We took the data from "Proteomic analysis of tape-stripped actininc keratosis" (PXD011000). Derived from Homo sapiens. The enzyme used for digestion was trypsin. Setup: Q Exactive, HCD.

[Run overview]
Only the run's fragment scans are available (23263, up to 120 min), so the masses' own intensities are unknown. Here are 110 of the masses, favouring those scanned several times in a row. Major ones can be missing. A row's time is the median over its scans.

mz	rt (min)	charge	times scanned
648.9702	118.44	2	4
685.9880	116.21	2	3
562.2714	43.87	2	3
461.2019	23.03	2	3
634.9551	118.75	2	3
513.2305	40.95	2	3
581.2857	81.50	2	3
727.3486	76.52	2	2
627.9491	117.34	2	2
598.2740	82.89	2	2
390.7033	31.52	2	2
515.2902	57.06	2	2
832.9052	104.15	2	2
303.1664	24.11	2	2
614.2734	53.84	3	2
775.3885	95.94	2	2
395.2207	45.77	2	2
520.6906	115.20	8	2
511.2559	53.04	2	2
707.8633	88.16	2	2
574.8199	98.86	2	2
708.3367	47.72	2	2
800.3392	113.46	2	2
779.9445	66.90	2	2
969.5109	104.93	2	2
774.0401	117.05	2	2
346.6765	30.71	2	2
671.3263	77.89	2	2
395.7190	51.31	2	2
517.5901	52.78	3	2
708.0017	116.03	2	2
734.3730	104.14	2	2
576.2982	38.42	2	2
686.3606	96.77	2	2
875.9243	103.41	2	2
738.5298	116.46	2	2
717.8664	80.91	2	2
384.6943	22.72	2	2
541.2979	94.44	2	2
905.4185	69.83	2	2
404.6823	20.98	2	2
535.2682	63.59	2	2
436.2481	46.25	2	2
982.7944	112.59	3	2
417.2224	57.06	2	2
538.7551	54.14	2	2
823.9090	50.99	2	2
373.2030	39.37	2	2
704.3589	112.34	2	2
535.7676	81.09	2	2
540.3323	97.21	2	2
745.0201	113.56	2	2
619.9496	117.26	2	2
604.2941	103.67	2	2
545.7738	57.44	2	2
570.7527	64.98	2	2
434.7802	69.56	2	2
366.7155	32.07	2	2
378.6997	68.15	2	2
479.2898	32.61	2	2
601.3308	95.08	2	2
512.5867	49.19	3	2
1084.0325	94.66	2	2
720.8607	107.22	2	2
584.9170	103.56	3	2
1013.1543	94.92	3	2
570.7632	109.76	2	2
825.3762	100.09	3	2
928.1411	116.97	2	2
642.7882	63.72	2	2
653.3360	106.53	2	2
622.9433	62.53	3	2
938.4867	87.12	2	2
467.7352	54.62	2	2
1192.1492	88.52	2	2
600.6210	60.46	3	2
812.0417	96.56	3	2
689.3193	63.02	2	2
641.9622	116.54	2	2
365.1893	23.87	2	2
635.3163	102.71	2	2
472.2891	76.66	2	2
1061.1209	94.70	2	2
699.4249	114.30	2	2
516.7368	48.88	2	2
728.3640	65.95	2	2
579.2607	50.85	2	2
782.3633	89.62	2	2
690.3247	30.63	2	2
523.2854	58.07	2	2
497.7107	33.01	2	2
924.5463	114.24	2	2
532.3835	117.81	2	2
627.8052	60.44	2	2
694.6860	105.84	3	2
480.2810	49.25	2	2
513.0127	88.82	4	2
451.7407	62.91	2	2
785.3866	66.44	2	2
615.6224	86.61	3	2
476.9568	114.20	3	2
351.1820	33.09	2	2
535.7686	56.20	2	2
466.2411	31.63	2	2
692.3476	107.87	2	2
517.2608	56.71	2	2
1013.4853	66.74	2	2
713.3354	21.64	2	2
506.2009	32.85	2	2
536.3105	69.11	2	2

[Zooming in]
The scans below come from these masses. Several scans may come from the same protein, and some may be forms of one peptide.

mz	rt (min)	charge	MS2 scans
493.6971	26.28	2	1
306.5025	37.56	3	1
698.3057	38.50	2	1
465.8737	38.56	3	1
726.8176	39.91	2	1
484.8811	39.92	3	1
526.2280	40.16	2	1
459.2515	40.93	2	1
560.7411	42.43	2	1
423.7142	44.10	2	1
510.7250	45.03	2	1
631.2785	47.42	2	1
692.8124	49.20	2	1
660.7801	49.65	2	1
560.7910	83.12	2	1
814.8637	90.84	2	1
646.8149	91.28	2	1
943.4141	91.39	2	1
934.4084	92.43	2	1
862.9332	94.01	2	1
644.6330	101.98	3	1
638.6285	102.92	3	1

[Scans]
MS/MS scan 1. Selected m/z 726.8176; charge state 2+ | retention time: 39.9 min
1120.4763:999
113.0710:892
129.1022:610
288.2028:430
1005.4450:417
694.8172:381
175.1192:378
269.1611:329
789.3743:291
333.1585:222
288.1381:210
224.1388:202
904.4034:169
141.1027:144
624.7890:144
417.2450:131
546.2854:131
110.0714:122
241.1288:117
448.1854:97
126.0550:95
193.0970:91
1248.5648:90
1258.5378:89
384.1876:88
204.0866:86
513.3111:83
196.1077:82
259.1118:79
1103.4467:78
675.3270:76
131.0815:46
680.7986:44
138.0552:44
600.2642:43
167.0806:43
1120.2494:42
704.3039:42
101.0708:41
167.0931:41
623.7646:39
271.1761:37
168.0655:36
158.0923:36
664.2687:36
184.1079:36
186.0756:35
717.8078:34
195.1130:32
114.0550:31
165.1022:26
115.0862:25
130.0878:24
Marked peaks: 158.0923 = y1-NH3; 175.1192 = y1; 269.1611 = b2-CH4SO; 271.1761 = y2-NH3; 288.2028 = y2; 333.1585 = b2; 384.1876 = b3-CH4SO; 417.2450 = y3; 448.1854 = b3; 546.2854 = y4; 600.2642 = b5-CH4SO; 624.7890 = y10++; 664.2687 = b5; 675.3270 = y5; 694.8172 = precursor-CH4SO++; 717.8078 = precursor-H2O++; 789.3743 = y6; 904.4034 = y7; 1005.4450 = y8; 1103.4467 = y9-NH3; 1120.4763 = y9; 1248.5648 = y10
Putative peptide: (cam)-M(ox)KDTDNEEEIR
Reliability: 90%

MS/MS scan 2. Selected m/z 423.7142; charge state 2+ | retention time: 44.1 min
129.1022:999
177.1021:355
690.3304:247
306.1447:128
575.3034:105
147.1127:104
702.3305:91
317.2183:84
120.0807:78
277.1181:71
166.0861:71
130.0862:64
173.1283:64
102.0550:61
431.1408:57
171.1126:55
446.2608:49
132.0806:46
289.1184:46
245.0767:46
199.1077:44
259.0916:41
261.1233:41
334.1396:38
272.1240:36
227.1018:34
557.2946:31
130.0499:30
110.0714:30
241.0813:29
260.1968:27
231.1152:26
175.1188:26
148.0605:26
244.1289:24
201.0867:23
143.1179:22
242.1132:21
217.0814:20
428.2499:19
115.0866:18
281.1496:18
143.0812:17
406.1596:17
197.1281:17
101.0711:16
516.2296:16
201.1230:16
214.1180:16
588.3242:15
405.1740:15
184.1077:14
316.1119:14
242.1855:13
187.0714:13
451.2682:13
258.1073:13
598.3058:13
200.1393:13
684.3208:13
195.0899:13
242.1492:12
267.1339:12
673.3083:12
Marked peaks: 102.0550 = E immonium; 129.1022 = a1; 130.0862 = y1-NH3; 143.1179 = int(GL-CO); 147.1127 = y1; 171.1126 = int(GL); 187.0714 = int(EG); 217.0814 = int(DE-CO); 241.0813 = int(EE-H2O); 242.1855 = y2-H2O; 244.1289 = a2; 245.0767 = int(DE); 259.0916 = int(EE); 260.1968 = y2; 272.1240 = b2; 316.1119 = int(EEG); 317.2183 = y3; 428.2499 = y4-H2O; 431.1408 = int(DEEG); 446.2608 = y4; 557.2946 = y5-H2O; 575.3034 = y5; 673.3083 = y6-NH3; 690.3304 = y6
Putative peptide: (cam)-VDEEGLK
Reliability: 90%

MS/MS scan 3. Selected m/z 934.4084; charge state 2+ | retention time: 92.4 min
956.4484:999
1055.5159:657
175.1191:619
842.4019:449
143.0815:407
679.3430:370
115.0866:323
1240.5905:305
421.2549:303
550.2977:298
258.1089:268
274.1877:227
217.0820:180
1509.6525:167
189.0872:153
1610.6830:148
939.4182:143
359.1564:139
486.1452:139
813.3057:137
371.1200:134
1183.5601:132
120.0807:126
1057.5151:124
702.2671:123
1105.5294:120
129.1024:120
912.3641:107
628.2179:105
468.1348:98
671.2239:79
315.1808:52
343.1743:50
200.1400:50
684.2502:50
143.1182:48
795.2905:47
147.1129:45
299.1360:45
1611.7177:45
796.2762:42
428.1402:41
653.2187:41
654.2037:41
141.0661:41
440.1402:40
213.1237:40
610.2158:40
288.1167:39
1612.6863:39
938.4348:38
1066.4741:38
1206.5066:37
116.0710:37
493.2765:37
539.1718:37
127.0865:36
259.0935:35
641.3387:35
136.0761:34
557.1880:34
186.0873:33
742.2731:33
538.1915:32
Marked peaks: 115.0866 = a2; 120.0807 = F immonium; 136.0761 = Y immonium; 143.0815 = b2; 175.1191 = y1; 186.0873 = int(GQ); 189.0872 = int(DT-CO); 217.0820 = int(DT); 258.1089 = b3; 259.0935 = int(EE); 274.1877 = y2; 288.1167 = int(ADT); 359.1564 = b4; 371.1200 = int(DTD(-h2o)G); 421.2549 = y3; 550.2977 = y4; 610.2158 = b7-H2O; 628.2179 = b7; 679.3430 = y5; 795.2905 = b9-H2O; 796.2762 = b9-NH3; 813.3057 = b9; 842.4019 = y6; 912.3641 = b10; 938.4348 = y7-H2O; 939.4182 = y7-NH3; 956.4484 = y7; 1055.5159 = y8; 1183.5601 = y9; 1240.5905 = y10; 1509.6525 = y13
Putative peptide: AADTD(-h2o)GDGQVNYEEFVR
Reliability: 45%
Lower-ranked matches: AADTDGD(-h2o)GQVNYEEFVR 45%
Same sequence; the site is what is uncertain.

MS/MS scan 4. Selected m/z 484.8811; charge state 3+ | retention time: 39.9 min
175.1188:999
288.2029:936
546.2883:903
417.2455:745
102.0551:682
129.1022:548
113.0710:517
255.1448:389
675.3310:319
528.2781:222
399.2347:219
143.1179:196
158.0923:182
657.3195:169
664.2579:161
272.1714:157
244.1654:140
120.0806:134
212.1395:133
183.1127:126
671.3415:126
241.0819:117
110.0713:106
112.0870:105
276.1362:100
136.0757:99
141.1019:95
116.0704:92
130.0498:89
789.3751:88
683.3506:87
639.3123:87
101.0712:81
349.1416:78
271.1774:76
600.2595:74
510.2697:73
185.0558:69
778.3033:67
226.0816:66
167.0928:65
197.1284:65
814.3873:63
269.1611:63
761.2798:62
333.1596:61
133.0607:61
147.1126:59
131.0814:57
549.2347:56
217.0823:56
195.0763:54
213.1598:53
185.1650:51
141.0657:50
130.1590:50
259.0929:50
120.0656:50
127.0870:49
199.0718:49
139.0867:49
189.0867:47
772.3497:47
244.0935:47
The same neutral mass as scan 1, in a different charge state and at about the same time. Recurring here: scan 1's b2, b5, y1, y2, y3, y4, y5 and y6.
Marked peaks: 102.0551 = E immonium; 112.0870 = R-NH3 immonium; 158.0923 = y1-NH3; 175.1188 = y1; 189.0867 = int(DT-CO); 199.0718 = int(DT-H2O); 217.0823 = int(DT); 226.0816 = int(NE-H2O); 241.0819 = int(EE-H2O); 244.0935 = int(NE); 259.0929 = int(EE); 269.1611 = b2-CH4SO; 271.1774 = y2-NH3; 288.2029 = y2; 333.1596 = b2; 399.2347 = y3-H2O; 417.2455 = y3; 528.2781 = y4-H2O; 546.2883 = y4; 549.2347 = b4; 600.2595 = b5-CH4SO; 657.3195 = y5-H2O; 664.2579 = b5; 675.3310 = y5; 761.2798 = b6-NH3; 772.3497 = y6-NH3; 778.3033 = b6; 789.3751 = y6
Putative peptide: (cam)-M(ox)KDTDNEEEIR
Reliability: 70%

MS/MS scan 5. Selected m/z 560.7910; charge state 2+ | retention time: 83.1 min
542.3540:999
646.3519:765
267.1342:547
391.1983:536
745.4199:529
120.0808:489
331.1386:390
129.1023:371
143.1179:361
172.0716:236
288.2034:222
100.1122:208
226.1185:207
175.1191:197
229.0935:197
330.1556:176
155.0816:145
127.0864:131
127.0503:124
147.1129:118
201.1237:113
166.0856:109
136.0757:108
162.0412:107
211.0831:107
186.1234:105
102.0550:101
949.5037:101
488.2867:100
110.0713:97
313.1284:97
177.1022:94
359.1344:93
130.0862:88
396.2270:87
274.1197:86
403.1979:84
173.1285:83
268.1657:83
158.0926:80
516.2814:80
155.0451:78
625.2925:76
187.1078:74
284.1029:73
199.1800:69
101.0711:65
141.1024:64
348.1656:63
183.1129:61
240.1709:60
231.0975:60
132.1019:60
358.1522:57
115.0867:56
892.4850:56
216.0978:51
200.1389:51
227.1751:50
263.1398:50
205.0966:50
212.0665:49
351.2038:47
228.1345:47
Marked peaks: 102.0550 = E immonium; 120.0808 = F immonium; 155.0451 = b2-NH3; 158.0926 = y1-NH3; 172.0716 = b2; 175.1191 = y1; 211.0831 = b3-H2O; 212.0665 = b3-NH3; 229.0935 = b3; 288.2034 = y2; 358.1522 = b4-H2O; 359.1344 = b4-NH3; 391.1983 = int(GFVS); 488.2867 = y4; 646.3519 = y6; 745.4199 = y7; 892.4850 = y8; 949.5037 = y9
Putative peptide: GNGFVSAAELR
Reliability: 99%

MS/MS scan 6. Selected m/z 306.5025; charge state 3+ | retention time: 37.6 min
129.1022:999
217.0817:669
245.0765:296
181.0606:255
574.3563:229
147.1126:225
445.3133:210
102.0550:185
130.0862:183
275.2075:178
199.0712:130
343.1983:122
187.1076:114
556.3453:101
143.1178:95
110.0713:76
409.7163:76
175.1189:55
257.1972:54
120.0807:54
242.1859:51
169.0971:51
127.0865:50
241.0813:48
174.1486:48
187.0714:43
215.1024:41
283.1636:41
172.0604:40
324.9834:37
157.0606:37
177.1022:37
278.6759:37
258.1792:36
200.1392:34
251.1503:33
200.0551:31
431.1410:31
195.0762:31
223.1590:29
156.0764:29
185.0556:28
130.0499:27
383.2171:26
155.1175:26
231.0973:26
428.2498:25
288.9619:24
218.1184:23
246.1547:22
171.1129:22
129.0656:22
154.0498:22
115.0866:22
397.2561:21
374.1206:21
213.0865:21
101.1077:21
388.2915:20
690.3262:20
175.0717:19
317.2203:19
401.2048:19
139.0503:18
Marked peaks: 101.1077 = K immonium; 102.0550 = E immonium; 129.1022 = y1-H2O; 130.0862 = y1-NH3; 147.1126 = y1; 187.1076 = a2; 215.1024 = b2; 223.1590 = y4++; 257.1972 = y2-H2O; 258.1792 = y2-NH3; 275.2075 = y2; 278.6759 = y5-H2O++; 343.1983 = y6-H2O++; 374.1206 = int(DEE); 388.2915 = y3; 401.2048 = y7-NH3++; 409.7163 = y7++; 428.2498 = int(EGLK); 431.1410 = int(DEEG); 445.3133 = y4; 556.3453 = y5-H2O; 574.3563 = y5
Putative peptide: VDEEGLKK
Reliability: 99%

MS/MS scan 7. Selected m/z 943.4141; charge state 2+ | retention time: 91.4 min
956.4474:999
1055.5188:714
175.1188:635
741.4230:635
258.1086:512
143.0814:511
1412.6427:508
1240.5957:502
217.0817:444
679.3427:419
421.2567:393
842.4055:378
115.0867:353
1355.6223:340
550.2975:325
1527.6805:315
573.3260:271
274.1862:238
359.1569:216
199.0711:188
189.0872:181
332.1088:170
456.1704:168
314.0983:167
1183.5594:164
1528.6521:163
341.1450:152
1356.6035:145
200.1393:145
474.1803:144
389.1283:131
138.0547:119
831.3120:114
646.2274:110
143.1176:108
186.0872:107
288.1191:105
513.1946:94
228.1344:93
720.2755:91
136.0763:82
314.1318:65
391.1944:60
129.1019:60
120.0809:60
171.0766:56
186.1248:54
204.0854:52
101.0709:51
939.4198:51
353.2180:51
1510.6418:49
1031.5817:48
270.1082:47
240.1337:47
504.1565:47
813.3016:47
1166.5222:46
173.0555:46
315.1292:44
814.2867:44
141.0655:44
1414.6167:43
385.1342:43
Marked peaks: 101.0709 = Q immonium; 115.0867 = a2; 120.0809 = F immonium; 136.0763 = Y immonium; 143.0814 = b2; 173.0555 = int(DG); 175.1188 = y1; 186.0872 = int(GQ); 189.0872 = int(DT-CO); 199.0711 = int(DT-H2O); 200.1393 = int(QV-CO); 217.0817 = int(DT); 228.1344 = int(QV); 258.1086 = b3; 270.1082 = int(ADT-H2O); 274.1862 = y2; 288.1191 = int(ADT); 314.0983 = int(DTD-H2O); 332.1088 = int(DTD); 341.1450 = b4-H2O; 359.1569 = b4; 389.1283 = int(DTDG); 421.2567 = y3; 456.1704 = b5-H2O; 474.1803 = b5; 513.1946 = b6-H2O; 550.2975 = y4; 646.2274 = b7; 679.3427 = y5; 813.3016 = b9-H2O; 814.2867 = b9-NH3; 831.3120 = b9; 842.4055 = y6; 939.4198 = y7-NH3; 956.4474 = y7; 1055.5188 = y8; 1240.5957 = y10; 1355.6223 = y11; 1412.6427 = y12; 1510.6418 = y13-NH3; 1527.6805 = y13
Putative peptide: AADTDGDGQVNYEEFVR
Reliability: 99%

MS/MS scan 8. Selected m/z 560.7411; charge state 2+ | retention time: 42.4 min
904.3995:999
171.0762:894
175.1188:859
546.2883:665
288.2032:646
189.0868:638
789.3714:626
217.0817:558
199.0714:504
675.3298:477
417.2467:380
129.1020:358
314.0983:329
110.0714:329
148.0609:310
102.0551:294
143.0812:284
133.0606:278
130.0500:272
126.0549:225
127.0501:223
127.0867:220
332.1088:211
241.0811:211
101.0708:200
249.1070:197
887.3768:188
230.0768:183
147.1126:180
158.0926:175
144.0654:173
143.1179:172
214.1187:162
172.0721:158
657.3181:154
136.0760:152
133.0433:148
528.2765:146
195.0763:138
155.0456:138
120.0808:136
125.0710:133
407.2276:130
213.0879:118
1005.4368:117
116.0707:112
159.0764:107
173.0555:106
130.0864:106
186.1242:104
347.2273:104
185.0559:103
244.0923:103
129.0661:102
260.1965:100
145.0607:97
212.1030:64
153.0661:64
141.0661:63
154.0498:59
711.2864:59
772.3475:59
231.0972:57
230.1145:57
Relative to scan 1, the neutral mass is about 332.15 Da lighter. The peaks in common include that scan's y1, y2, y3, y4, y5, y6 and y7. Moved by the same mass: scan 1's b5 to 332.1088 (b3 here).
Marked peaks: 102.0551 = E immonium; 158.0926 = y1-NH3; 175.1188 = y1; 189.0868 = a2; 199.0714 = b2-H2O; 217.0817 = b2; 230.0768 = int(DN); 244.0923 = int(NE); 288.2032 = y2; 314.0983 = b3-H2O; 332.1088 = b3; 417.2467 = y3; 528.2765 = y4-H2O; 546.2883 = y4; 657.3181 = y5-H2O; 675.3298 = y5; 772.3475 = y6-NH3; 789.3714 = y6; 887.3768 = y7-NH3; 904.3995 = y7
Putative peptide: DTDNEEEIR
Reliability: 99%

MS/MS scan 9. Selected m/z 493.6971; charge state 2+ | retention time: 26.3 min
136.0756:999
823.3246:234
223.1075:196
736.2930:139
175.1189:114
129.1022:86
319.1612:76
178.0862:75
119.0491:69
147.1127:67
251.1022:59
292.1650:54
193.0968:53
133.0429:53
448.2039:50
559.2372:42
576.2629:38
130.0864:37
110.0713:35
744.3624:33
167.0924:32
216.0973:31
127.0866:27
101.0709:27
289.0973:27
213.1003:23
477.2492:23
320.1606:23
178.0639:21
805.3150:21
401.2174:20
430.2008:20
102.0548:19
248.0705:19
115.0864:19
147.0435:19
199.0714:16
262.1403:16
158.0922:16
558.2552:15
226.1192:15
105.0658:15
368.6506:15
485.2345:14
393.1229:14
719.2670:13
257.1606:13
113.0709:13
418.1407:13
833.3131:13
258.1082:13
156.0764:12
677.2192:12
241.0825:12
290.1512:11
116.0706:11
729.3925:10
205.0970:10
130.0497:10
Marked peaks: 101.0709 = Q immonium; 102.0548 = E immonium; 129.1022 = y1-H2O; 130.0864 = y1-NH3; 133.0429 = C(cam) immonium; 136.0756 = Y immonium; 147.1127 = y1; 223.1075 = a2; 248.0705 = int(SC(cam)); 251.1022 = b2; 258.1082 = int(QE); 262.1403 = y2; 289.0973 = int(C(cam)Q); 319.1612 = y3; 368.6506 = y6++; 393.1229 = b3-H2O; 418.1407 = int(C(cam)QE); 448.2039 = y4; 558.2552 = y5-H2O; 559.2372 = y5-NH3; 576.2629 = y5; 719.2670 = y6-NH3; 736.2930 = y6; 805.3150 = y7-H2O; 823.3246 = y7
Putative peptide: YSC(cam)QEGDK
Reliability: 99%

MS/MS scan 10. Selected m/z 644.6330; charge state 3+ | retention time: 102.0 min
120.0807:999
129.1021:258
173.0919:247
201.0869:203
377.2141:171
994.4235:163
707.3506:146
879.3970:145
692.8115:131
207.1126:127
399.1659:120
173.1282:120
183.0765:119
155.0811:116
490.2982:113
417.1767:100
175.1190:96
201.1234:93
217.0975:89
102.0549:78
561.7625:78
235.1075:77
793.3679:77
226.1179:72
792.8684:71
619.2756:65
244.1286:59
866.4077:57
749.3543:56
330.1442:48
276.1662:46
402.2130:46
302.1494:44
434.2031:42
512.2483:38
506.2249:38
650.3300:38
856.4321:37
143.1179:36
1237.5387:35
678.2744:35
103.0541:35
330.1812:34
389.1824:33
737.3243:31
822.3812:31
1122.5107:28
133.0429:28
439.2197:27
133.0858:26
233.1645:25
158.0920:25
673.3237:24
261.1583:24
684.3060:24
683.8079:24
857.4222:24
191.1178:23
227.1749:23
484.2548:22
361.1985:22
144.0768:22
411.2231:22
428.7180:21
Marked peaks: 102.0549 = a1; 120.0807 = F immonium; 133.0429 = C(cam) immonium; 158.0920 = y1-NH3; 173.0919 = a2; 173.1282 = int(SL-CO); 175.1190 = y1; 183.0765 = b2-H2O; 201.0869 = b2; 201.1234 = int(SL); 207.1126 = int(FS-CO); 217.0975 = int(FS-H2O); 233.1645 = int(LF-CO); 235.1075 = int(FS); 244.1286 = int(DK); 261.1583 = int(LF); 276.1662 = y2; 330.1442 = b3-H2O; 377.2141 = y3; 417.1767 = b4-H2O; 490.2982 = y4; 506.2249 = int(FDKD); 561.7625 = y10++; 619.2756 = y11++; 650.3300 = y5; 683.8079 = y12-H2O++; 684.3060 = y12-H2O++ isotope; 692.8115 = y12++; 707.3506 = y6; 749.3543 = y13++; 792.8684 = y14++; 793.3679 = y14++ isotope; 822.3812 = y7; 866.4077 = y15++; 879.3970 = y8; 994.4235 = y9; 1122.5107 = y10; 1237.5387 = y11
Putative peptide: EAFSLFDKDGDGC(cam)ITTR
Reliability: 99%

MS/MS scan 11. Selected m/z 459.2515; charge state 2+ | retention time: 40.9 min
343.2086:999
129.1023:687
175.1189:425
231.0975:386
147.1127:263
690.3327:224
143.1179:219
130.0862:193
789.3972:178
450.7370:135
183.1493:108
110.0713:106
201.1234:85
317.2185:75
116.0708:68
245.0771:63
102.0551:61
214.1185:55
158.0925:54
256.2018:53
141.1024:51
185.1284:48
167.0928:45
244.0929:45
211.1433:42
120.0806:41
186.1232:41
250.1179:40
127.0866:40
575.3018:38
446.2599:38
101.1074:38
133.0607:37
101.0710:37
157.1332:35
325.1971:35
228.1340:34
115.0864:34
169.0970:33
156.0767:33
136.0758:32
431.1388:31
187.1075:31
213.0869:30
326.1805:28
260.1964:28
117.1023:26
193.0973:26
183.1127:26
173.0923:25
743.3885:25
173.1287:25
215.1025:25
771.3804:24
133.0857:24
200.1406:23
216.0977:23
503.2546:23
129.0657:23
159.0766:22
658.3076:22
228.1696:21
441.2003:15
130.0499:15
Relative to scan 2, the neutral mass is about 71.07 Da heavier. Shared peaks include that scan's y1, y2, y3, y4, y5 and y6.
Marked peaks: 101.1074 = a1; 102.0551 = E immonium; 129.1023 = y1-H2O; 130.0862 = y1-NH3; 147.1127 = y1; 211.1433 = b2-NH3; 228.1696 = b2; 260.1964 = y2; 317.2185 = y3; 431.1388 = int(DEEG); 446.2599 = y4; 450.7370 = precursor-NH3++; 575.3018 = y5; 658.3076 = b6; 690.3327 = y6; 743.3885 = a7; 771.3804 = b7; 789.3972 = y7
Putative peptide: KVDEEGLK
Reliability: 99%

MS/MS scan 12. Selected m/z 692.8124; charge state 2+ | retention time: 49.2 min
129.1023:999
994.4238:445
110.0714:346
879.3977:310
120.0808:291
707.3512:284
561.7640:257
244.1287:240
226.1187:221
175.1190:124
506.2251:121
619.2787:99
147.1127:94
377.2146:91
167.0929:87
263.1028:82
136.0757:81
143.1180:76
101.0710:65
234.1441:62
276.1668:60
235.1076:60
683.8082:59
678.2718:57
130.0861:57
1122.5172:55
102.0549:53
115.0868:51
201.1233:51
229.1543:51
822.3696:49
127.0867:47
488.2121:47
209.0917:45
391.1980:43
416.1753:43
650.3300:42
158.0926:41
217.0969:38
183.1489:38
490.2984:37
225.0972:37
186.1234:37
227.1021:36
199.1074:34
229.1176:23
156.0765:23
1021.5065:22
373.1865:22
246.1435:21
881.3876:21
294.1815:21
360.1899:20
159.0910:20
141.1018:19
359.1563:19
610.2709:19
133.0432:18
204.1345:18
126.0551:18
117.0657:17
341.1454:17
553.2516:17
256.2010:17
Relative to scan 10, the neutral mass is about 547.27 Da lighter. Recurring here: that scan's y4, y5, y6, y8, y9, y10, y10++ and y11++.
Marked peaks: 120.0808 = F immonium; 133.0432 = C(cam) immonium; 158.0926 = y1-NH3; 175.1190 = y1; 235.1076 = a2; 244.1287 = int(DK); 263.1028 = b2; 276.1668 = y2; 359.1563 = int(DKD); 360.1899 = y3-NH3; 373.1865 = b3-H2O; 377.2146 = y3; 391.1980 = b3; 416.1753 = int(DKDG); 488.2121 = b4-H2O; 490.2984 = y4; 506.2251 = b4; 553.2516 = y10-NH3++; 561.7640 = y10++; 610.2709 = y11-H2O++; 619.2787 = y11++; 650.3300 = y5; 678.2718 = b6; 683.8082 = precursor-H2O++; 707.3512 = y6; 879.3977 = y8; 994.4238 = y9; 1122.5172 = y10
Putative peptide: FDKDGDGC(cam)ITTR
Reliability: 99%

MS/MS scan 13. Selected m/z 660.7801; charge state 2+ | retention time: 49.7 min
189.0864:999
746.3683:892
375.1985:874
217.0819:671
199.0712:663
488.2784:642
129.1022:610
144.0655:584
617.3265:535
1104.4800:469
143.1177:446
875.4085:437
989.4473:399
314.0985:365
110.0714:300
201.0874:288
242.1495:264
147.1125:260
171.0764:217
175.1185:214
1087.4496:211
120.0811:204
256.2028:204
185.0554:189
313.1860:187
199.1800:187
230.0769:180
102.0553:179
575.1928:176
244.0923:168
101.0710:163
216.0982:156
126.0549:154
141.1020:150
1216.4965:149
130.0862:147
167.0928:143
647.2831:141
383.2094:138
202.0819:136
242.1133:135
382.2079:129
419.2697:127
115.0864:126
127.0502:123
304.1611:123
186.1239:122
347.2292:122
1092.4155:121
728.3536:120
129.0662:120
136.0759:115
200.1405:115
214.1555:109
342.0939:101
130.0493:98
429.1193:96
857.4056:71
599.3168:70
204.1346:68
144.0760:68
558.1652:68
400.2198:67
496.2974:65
Compared with scan 8, this peptide measures about 200.08 Da heavier. Recurring here: scan 8's b2. Shifted by that mass: that scan's y1 to 375.1985 (y3 here), y2 to 488.2784 (y4 here), y3 to 617.3265 (y5 here), y4 to 746.3683 (y6 here), y5 to 875.4085 (y7 here).
Marked peaks: 102.0553 = E immonium; 189.0864 = a2; 199.0712 = b2-H2O; 201.0874 = y2-H2O; 202.0819 = int(DN-CO); 216.0982 = int(NE-CO); 217.0819 = b2; 230.0769 = int(DN); 244.0923 = int(NE); 314.0985 = b3-H2O; 375.1985 = y3; 429.1193 = b4-NH3; 488.2784 = y4; 558.1652 = b5-NH3; 575.1928 = b5; 599.3168 = y5-H2O; 617.3265 = y5; 728.3536 = y6-H2O; 746.3683 = y6; 857.4056 = y7-H2O; 875.4085 = y7; 989.4473 = y8; 1087.4496 = y9-NH3; 1104.4800 = y9
Putative peptide: DTDNEEEIREA
Reliability: 99%

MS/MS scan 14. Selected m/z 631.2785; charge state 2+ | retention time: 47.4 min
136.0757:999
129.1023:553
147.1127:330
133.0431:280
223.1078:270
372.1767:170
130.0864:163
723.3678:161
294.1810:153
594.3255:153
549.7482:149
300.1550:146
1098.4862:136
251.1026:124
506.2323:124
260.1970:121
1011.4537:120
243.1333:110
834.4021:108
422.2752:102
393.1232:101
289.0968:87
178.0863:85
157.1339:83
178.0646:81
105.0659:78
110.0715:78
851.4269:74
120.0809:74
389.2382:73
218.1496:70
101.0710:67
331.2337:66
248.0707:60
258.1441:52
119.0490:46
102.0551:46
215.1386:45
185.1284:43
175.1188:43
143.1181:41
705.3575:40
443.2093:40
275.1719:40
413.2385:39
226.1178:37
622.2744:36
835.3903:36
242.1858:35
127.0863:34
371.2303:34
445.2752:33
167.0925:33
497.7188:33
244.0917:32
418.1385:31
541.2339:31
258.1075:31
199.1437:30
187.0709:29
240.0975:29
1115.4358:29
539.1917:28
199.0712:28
Against scan 9, the neutral mass is about 275.16 Da heavier. The peaks in common include scan 9's b2 and y1. Moved by the same mass, divided by the ion's charge: that scan's y3 to 594.3255 (y5 here), y4 to 723.3678 (y6 here), y5 to 851.4269 (y7 here), y6 to 1011.4537 (y8 here), y6++ to 506.2323 (y8++ here).
Marked peaks: 101.0710 = Q immonium; 102.0551 = E immonium; 120.0809 = F immonium; 129.1023 = y1-H2O; 130.0864 = y1-NH3; 133.0431 = C(cam) immonium; 136.0757 = Y immonium; 147.1127 = y1; 187.0709 = int(EG); 223.1078 = a2; 240.0975 = int(QE-H2O); 248.0707 = int(SC(cam)); 251.1026 = b2; 258.1075 = int(QE); 289.0968 = int(C(cam)Q); 294.1810 = y2; 393.1232 = b3-H2O; 418.1385 = int(C(cam)QE); 422.2752 = y3; 497.7188 = y8-NH3++; 506.2323 = y8++; 539.1917 = b4; 541.2339 = y9-NH3++; 549.7482 = y9++; 594.3255 = y5; 622.2744 = precursor-H2O++; 705.3575 = y6-H2O; 723.3678 = y6; 834.4021 = y7-NH3; 851.4269 = y7; 1011.4537 = y8; 1098.4862 = y9; 1115.4358 = b9
Putative peptide: YSC(cam)QEGDKFK
Reliability: 99%

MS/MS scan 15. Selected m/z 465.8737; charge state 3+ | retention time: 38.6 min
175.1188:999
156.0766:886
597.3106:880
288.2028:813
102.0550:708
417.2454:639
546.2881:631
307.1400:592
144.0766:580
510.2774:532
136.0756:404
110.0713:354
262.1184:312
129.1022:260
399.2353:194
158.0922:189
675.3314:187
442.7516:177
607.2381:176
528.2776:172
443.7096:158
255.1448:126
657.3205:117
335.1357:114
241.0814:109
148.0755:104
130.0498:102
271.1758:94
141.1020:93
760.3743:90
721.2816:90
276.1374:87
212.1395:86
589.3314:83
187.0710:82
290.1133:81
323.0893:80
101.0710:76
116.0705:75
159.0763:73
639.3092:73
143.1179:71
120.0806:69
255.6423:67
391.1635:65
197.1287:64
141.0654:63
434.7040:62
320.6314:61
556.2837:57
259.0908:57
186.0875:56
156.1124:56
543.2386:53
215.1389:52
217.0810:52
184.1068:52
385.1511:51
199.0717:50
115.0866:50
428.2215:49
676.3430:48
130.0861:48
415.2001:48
Against scan 1, the neutral mass is about 57.02 Da lighter. Shared peaks include scan 1's y1, y2, y3, y4 and y5. Shifted by that mass: scan 1's b2 to 276.1374, b3 to 391.1635, b5 to 607.2381.
Marked peaks: 102.0550 = E immonium; 158.0922 = y1-NH3; 175.1188 = y1; 212.1395 = b2-CH4SO; 271.1758 = y2-NH3; 276.1374 = b2; 288.2028 = y2; 391.1635 = b3; 399.2353 = y3-H2O; 417.2454 = y3; 528.2776 = y4-H2O; 543.2386 = b5-CH4SO; 546.2881 = y4; 607.2381 = b5; 657.3205 = y5-H2O; 675.3314 = y5; 721.2816 = b6
Putative peptide: M(ox)KDTDNEEEIR
Reliability: 99%

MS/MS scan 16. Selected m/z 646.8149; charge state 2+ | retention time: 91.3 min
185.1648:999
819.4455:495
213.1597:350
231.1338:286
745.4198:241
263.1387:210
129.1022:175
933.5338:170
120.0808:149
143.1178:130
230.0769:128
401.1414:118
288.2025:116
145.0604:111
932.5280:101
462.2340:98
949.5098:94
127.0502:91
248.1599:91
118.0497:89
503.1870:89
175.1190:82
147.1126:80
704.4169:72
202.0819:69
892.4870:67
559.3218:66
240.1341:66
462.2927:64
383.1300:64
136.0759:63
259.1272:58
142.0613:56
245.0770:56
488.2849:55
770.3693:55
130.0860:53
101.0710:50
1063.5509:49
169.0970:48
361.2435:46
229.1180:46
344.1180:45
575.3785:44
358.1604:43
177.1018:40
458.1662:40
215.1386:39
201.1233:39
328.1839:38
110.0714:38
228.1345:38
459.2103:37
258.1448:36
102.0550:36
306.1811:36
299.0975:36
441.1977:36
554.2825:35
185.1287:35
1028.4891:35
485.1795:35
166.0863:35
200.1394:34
Compared with scan 5, this peptide measures about 172.05 Da heavier. The peaks in common include that scan's y1, y2, y4, y7, y8 and y9. Shifted by that mass: that scan's b2 to 344.1180 (b3 here), b3 to 401.1414 (b4 here).
Marked peaks: 102.0550 = E immonium; 120.0808 = F immonium; 145.0604 = a1; 175.1190 = y1; 202.0819 = a2; 230.0769 = b2; 240.1341 = int(VSA-H2O); 258.1448 = int(VSA); 288.2025 = y2; 344.1180 = b3; 383.1300 = b4-H2O; 401.1414 = b4; 488.2849 = y4; 559.3218 = y5; 745.4198 = y7; 892.4870 = y8; 949.5098 = y9; 1063.5509 = y10
Putative peptide: (cam)-DGNGFVSAAELR
Reliability: 60%
Lower-ranked matches: D(cam)GNGFVSAAELR 5%
Same sequence; the site is what is uncertain.

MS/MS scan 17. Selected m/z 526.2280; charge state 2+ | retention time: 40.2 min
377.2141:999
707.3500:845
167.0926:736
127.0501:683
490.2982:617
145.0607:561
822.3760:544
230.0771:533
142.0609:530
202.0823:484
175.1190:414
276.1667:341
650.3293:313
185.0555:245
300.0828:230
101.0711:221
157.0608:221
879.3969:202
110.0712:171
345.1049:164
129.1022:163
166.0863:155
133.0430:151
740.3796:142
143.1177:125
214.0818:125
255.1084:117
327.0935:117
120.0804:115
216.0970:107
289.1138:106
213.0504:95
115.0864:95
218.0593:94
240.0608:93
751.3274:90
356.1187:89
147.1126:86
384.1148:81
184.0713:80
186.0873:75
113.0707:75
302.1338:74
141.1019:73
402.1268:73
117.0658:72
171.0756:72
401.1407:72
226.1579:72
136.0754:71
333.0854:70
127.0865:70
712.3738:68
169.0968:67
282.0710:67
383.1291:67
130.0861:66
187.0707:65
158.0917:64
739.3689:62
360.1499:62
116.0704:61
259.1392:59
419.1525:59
Compared with scan 12, the neutral mass is about 333.17 Da lighter. Shared peaks include that scan's y1, y2, y3, y4, y5, y6 and y8. Shifted by that mass: scan 12's b6 to 345.1049 (b3 here).
Marked peaks: 133.0430 = C(cam) immonium; 145.0607 = a1; 158.0917 = y1-NH3; 175.1190 = y1; 202.0823 = a2; 218.0593 = int(GC(cam)); 230.0771 = b2; 259.1392 = y2-NH3; 276.1667 = y2; 327.0935 = b3-H2O; 333.0854 = int(DGC(cam)); 345.1049 = b3; 377.2141 = y3; 384.1148 = b4-H2O; 402.1268 = b4; 490.2982 = y4; 650.3293 = y5; 707.3500 = y6; 822.3760 = y7; 879.3969 = y8
Putative peptide: (cam)-DGDGC(cam)ITTR
Reliability: 80%
Lower-ranked matches: D(cam)GDGC(cam)ITTR 5%
Same sequence; the site is what is uncertain.

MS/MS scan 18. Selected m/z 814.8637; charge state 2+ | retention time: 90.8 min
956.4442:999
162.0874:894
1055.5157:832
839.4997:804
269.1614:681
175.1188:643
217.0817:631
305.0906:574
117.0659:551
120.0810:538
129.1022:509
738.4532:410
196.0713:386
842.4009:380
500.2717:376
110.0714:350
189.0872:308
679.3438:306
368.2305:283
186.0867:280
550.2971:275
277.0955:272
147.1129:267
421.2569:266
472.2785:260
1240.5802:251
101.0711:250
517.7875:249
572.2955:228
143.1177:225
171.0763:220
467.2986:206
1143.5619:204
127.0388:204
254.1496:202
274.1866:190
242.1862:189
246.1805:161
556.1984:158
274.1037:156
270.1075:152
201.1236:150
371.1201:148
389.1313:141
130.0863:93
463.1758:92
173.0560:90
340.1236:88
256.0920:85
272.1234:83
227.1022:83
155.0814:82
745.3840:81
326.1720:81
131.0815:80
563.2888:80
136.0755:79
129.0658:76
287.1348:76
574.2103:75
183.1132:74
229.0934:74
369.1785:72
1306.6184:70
Against scan 7, this peptide measures about 257.10 Da lighter. Shared peaks include that scan's y2, y3, y4, y5, y6, y7, y8 and y10. Shifted by that mass: scan 7's b5 to 217.0817 (b2 here), b7 to 389.1313 (b4 here), b9 to 574.2103 (b6 here).
Marked peaks: 101.0711 = Q immonium; 120.0810 = F immonium; 136.0755 = Y immonium; 175.1188 = y1; 189.0872 = a2; 217.0817 = b2; 256.0920 = b3-H2O; 274.1037 = b3; 274.1866 = y2; 371.1201 = b4-H2O; 389.1313 = b4; 421.2569 = y3; 550.2971 = y4; 556.1984 = b6-H2O; 574.2103 = b6; 679.3438 = y5; 842.4009 = y6; 956.4442 = y7; 1055.5157 = y8; 1240.5802 = y10
Putative peptide: TDGDGQVNYEEFVR
Reliability: 99%

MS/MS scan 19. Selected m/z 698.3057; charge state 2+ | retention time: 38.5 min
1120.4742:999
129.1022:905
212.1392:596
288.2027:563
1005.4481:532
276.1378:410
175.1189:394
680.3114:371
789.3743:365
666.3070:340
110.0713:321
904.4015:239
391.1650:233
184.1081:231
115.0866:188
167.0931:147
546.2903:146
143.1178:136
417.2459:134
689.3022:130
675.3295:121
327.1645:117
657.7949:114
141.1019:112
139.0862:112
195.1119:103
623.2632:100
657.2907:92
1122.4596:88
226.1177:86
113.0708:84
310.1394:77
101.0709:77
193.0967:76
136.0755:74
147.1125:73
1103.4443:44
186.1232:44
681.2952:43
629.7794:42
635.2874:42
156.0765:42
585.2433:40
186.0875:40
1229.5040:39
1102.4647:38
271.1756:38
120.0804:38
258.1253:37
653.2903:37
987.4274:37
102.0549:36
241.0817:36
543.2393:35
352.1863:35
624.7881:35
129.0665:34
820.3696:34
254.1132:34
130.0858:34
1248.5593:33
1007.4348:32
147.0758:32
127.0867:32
The same neutral mass as scan 15, in a different charge state and at about the same time. Recurring here: scan 15's b2, b3, y1, y2, y3, y4 and y5.
Marked peaks: 102.0549 = E immonium; 175.1189 = y1; 212.1392 = b2-CH4SO; 258.1253 = b2-H2O; 271.1756 = y2-NH3; 276.1378 = b2; 288.2027 = y2; 327.1645 = b3-CH4SO; 391.1650 = b3; 417.2459 = y3; 543.2393 = b5-CH4SO; 546.2903 = y4; 624.7881 = y10++; 666.3070 = precursor-CH4SO++; 675.3295 = y5; 689.3022 = precursor-H2O++; 789.3743 = y6; 904.4015 = y7; 1005.4481 = y8; 1102.4647 = y9-H2O; 1103.4443 = y9-NH3; 1120.4742 = y9; 1248.5593 = y10
Putative peptide: M(ox)KDTDNEEEIR
Reliability: 99%

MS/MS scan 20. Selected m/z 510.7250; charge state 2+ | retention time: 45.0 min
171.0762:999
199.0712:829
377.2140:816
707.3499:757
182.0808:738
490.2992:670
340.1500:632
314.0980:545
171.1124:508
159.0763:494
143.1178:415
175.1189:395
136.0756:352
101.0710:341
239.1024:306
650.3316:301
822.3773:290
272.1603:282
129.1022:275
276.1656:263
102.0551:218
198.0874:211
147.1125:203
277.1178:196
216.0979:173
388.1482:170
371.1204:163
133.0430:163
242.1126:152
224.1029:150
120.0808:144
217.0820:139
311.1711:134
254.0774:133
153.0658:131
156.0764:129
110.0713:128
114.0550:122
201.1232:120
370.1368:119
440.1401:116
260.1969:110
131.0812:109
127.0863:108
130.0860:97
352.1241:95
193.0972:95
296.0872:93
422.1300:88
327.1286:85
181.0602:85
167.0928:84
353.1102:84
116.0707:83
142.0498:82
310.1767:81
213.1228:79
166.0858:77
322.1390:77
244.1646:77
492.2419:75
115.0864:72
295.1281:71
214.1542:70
Against scan 12, this peptide measures about 364.17 Da lighter. The peaks in common include that scan's y1, y2, y3, y4, y5 and y6. Shifted by that mass: scan 12's b4 to 142.0498 (b1 here), b6 to 314.0980 (b3 here).
Marked peaks: 114.0550 = a1; 133.0430 = C(cam) immonium; 142.0498 = b1; 171.0762 = a2; 175.1189 = y1; 181.0602 = b2-H2O; 199.0712 = b2; 276.1656 = y2; 296.0872 = b3-H2O; 314.0980 = b3; 353.1102 = b4-H2O; 371.1204 = b4; 377.2140 = y3; 490.2992 = y4; 650.3316 = y5; 707.3499 = y6; 822.3773 = y7
Putative peptide: (+26)-DGDGC(cam)ITTR
Reliability: 85%

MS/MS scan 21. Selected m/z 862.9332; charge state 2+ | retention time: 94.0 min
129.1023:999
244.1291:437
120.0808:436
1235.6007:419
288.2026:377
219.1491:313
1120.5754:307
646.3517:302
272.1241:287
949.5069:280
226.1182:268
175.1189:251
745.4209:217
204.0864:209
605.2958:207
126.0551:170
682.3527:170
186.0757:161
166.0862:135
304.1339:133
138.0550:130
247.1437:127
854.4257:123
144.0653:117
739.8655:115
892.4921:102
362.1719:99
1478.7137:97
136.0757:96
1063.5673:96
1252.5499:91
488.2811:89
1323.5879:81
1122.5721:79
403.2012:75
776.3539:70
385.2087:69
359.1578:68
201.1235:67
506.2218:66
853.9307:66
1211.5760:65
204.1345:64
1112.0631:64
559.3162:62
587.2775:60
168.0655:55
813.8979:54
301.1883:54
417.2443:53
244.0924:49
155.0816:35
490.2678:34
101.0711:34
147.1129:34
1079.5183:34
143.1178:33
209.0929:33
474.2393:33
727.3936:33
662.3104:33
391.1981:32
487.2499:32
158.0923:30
Against scan 5, the neutral mass is about 604.28 Da heavier. Recurring here: that scan's y1, y2, y4, y6, y7, y8 and y9. Moved by the same mass: scan 5's b2 to 776.3539 (b7 here).
Marked peaks: 120.0808 = F immonium; 158.0923 = y1-NH3; 175.1189 = y1; 219.1491 = a2; 244.1291 = int(DK); 247.1437 = b2; 272.1241 = int(AAE); 288.2026 = y2; 359.1578 = int(DKD); 362.1719 = b3; 385.2087 = int(AAEL); 391.1981 = int(FDK); 417.2443 = y3; 488.2811 = y4; 490.2678 = b4; 506.2218 = int(FDKD); 559.3162 = y5; 587.2775 = b5-H2O; 605.2958 = b5; 646.3517 = y6; 662.3104 = b6; 682.3527 = y13++; 739.8655 = y14++; 745.4209 = y7; 776.3539 = b7; 853.9307 = precursor-H2O++; 854.4257 = precursor-NH3++; 892.4921 = y8; 949.5069 = y9; 1063.5673 = y10; 1079.5183 = b10; 1120.5754 = y11; 1235.6007 = y12; 1478.7137 = y14
Putative peptide: VFDKDGNGFVSAAELR
Reliability: 99%

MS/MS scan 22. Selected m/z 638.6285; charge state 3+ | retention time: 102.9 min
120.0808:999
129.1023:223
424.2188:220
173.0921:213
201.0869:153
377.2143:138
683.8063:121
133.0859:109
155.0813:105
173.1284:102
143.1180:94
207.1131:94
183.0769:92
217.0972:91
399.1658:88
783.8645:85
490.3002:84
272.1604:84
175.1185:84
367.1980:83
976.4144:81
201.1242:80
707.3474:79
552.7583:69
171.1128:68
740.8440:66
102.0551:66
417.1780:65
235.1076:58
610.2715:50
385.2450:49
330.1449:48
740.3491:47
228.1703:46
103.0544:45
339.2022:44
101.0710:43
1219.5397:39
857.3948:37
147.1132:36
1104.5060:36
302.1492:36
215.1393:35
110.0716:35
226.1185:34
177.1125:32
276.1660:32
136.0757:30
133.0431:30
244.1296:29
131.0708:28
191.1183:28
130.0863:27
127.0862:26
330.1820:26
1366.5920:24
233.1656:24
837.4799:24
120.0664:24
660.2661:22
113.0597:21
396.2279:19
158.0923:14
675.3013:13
Marked peaks: 102.0551 = a1; 120.0808 = F immonium; 133.0431 = C(cam) immonium; 158.0923 = y1-NH3; 173.0921 = a2; 173.1284 = int(SL-CO); 175.1185 = y1; 183.0769 = b2-H2O; 201.0869 = b2; 201.1242 = int(SL); 207.1131 = int(FS-CO); 215.1393 = int(IT); 217.0972 = int(FS-H2O); 226.1185 = int(KD(-h2o)); 235.1076 = int(FS); 244.1296 = int(DK); 276.1660 = y2; 330.1449 = b3-H2O; 377.2143 = y3; 417.1780 = b4-H2O; 490.3002 = y4; 552.7583 = y10++; 610.2715 = y11++; 683.8063 = y12++; 707.3474 = y6; 740.3491 = y13++; 740.8440 = y13++ isotope; 783.8645 = y14++; 857.3948 = y15++; 976.4144 = y9; 1104.5060 = y10; 1219.5397 = y11; 1366.5920 = y12
Putative peptide: EAFSLFDKD(-h2o)GDGC(cam)ITTR
Reliability: 45%
Lower-ranked matches: EAFSLFDKDGD(-h2o)GC(cam)ITTR 45%
Same sequence; the site is what is uncertain.

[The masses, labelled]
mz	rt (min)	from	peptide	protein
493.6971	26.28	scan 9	YSC(cam)QEGDK	S100A2
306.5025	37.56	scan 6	VDEEGLKK	S100A2
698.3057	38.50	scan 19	M(ox)KDTDNEEEIR	CALML3
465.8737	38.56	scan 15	M(ox)KDTDNEEEIR	CALML3
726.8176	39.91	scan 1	(cam)-M(ox)KDTDNEEEIR	CALML3
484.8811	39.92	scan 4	(cam)-M(ox)KDTDNEEEIR (uncertain)	CALML3, if the peptide is right
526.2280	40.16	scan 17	(cam)-DGDGC(cam)ITTR (site uncertain)	CALML3
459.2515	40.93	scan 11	KVDEEGLK	S100A2
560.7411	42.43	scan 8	DTDNEEEIR	CALML3
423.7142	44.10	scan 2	(cam)-VDEEGLK	S100A2
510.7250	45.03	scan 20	(+26)-DGDGC(cam)ITTR	CALML3
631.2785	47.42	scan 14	YSC(cam)QEGDKFK	S100A2
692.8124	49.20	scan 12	FDKDGDGC(cam)ITTR	CALML3
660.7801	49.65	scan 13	DTDNEEEIREA	CALML3
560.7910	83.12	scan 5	GNGFVSAAELR	CALML3
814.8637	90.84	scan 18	TDGDGQVNYEEFVR	CALML3
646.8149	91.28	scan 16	(cam)-DGNGFVSAAELR (uncertain)	CALML3, if the peptide is right
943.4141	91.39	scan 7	AADTDGDGQVNYEEFVR	CALML3
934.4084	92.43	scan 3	AADTD(-h2o)GDGQVNYEEFVR (site uncertain)	CALML3
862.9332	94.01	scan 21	VFDKDGNGFVSAAELR	CALML3
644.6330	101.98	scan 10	EAFSLFDKDGDGC(cam)ITTR	CALML3
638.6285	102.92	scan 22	EAFSLFDKD(-h2o)GDGC(cam)ITTR (site uncertain)	CALML3

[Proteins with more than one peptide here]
- Scans 1, 3, 5, 7, 8, 10, 12, 13, 15, 17, 18, 19, 20, 21 and 22: 10 peptides of Calmodulin-like protein 3 (CALML3, P27482). These scans cover residues 15-31, 77-89, 92-107 and 128-144 of its 149 residues. Scans 4 and 16 may belong here too.
- Scans 2, 6, 9, 11 and 14: 5 peptides of Protein S100-A2 (S100A2, P29034). These scans cover residues 20-29 and 50-58 of its 98 residues.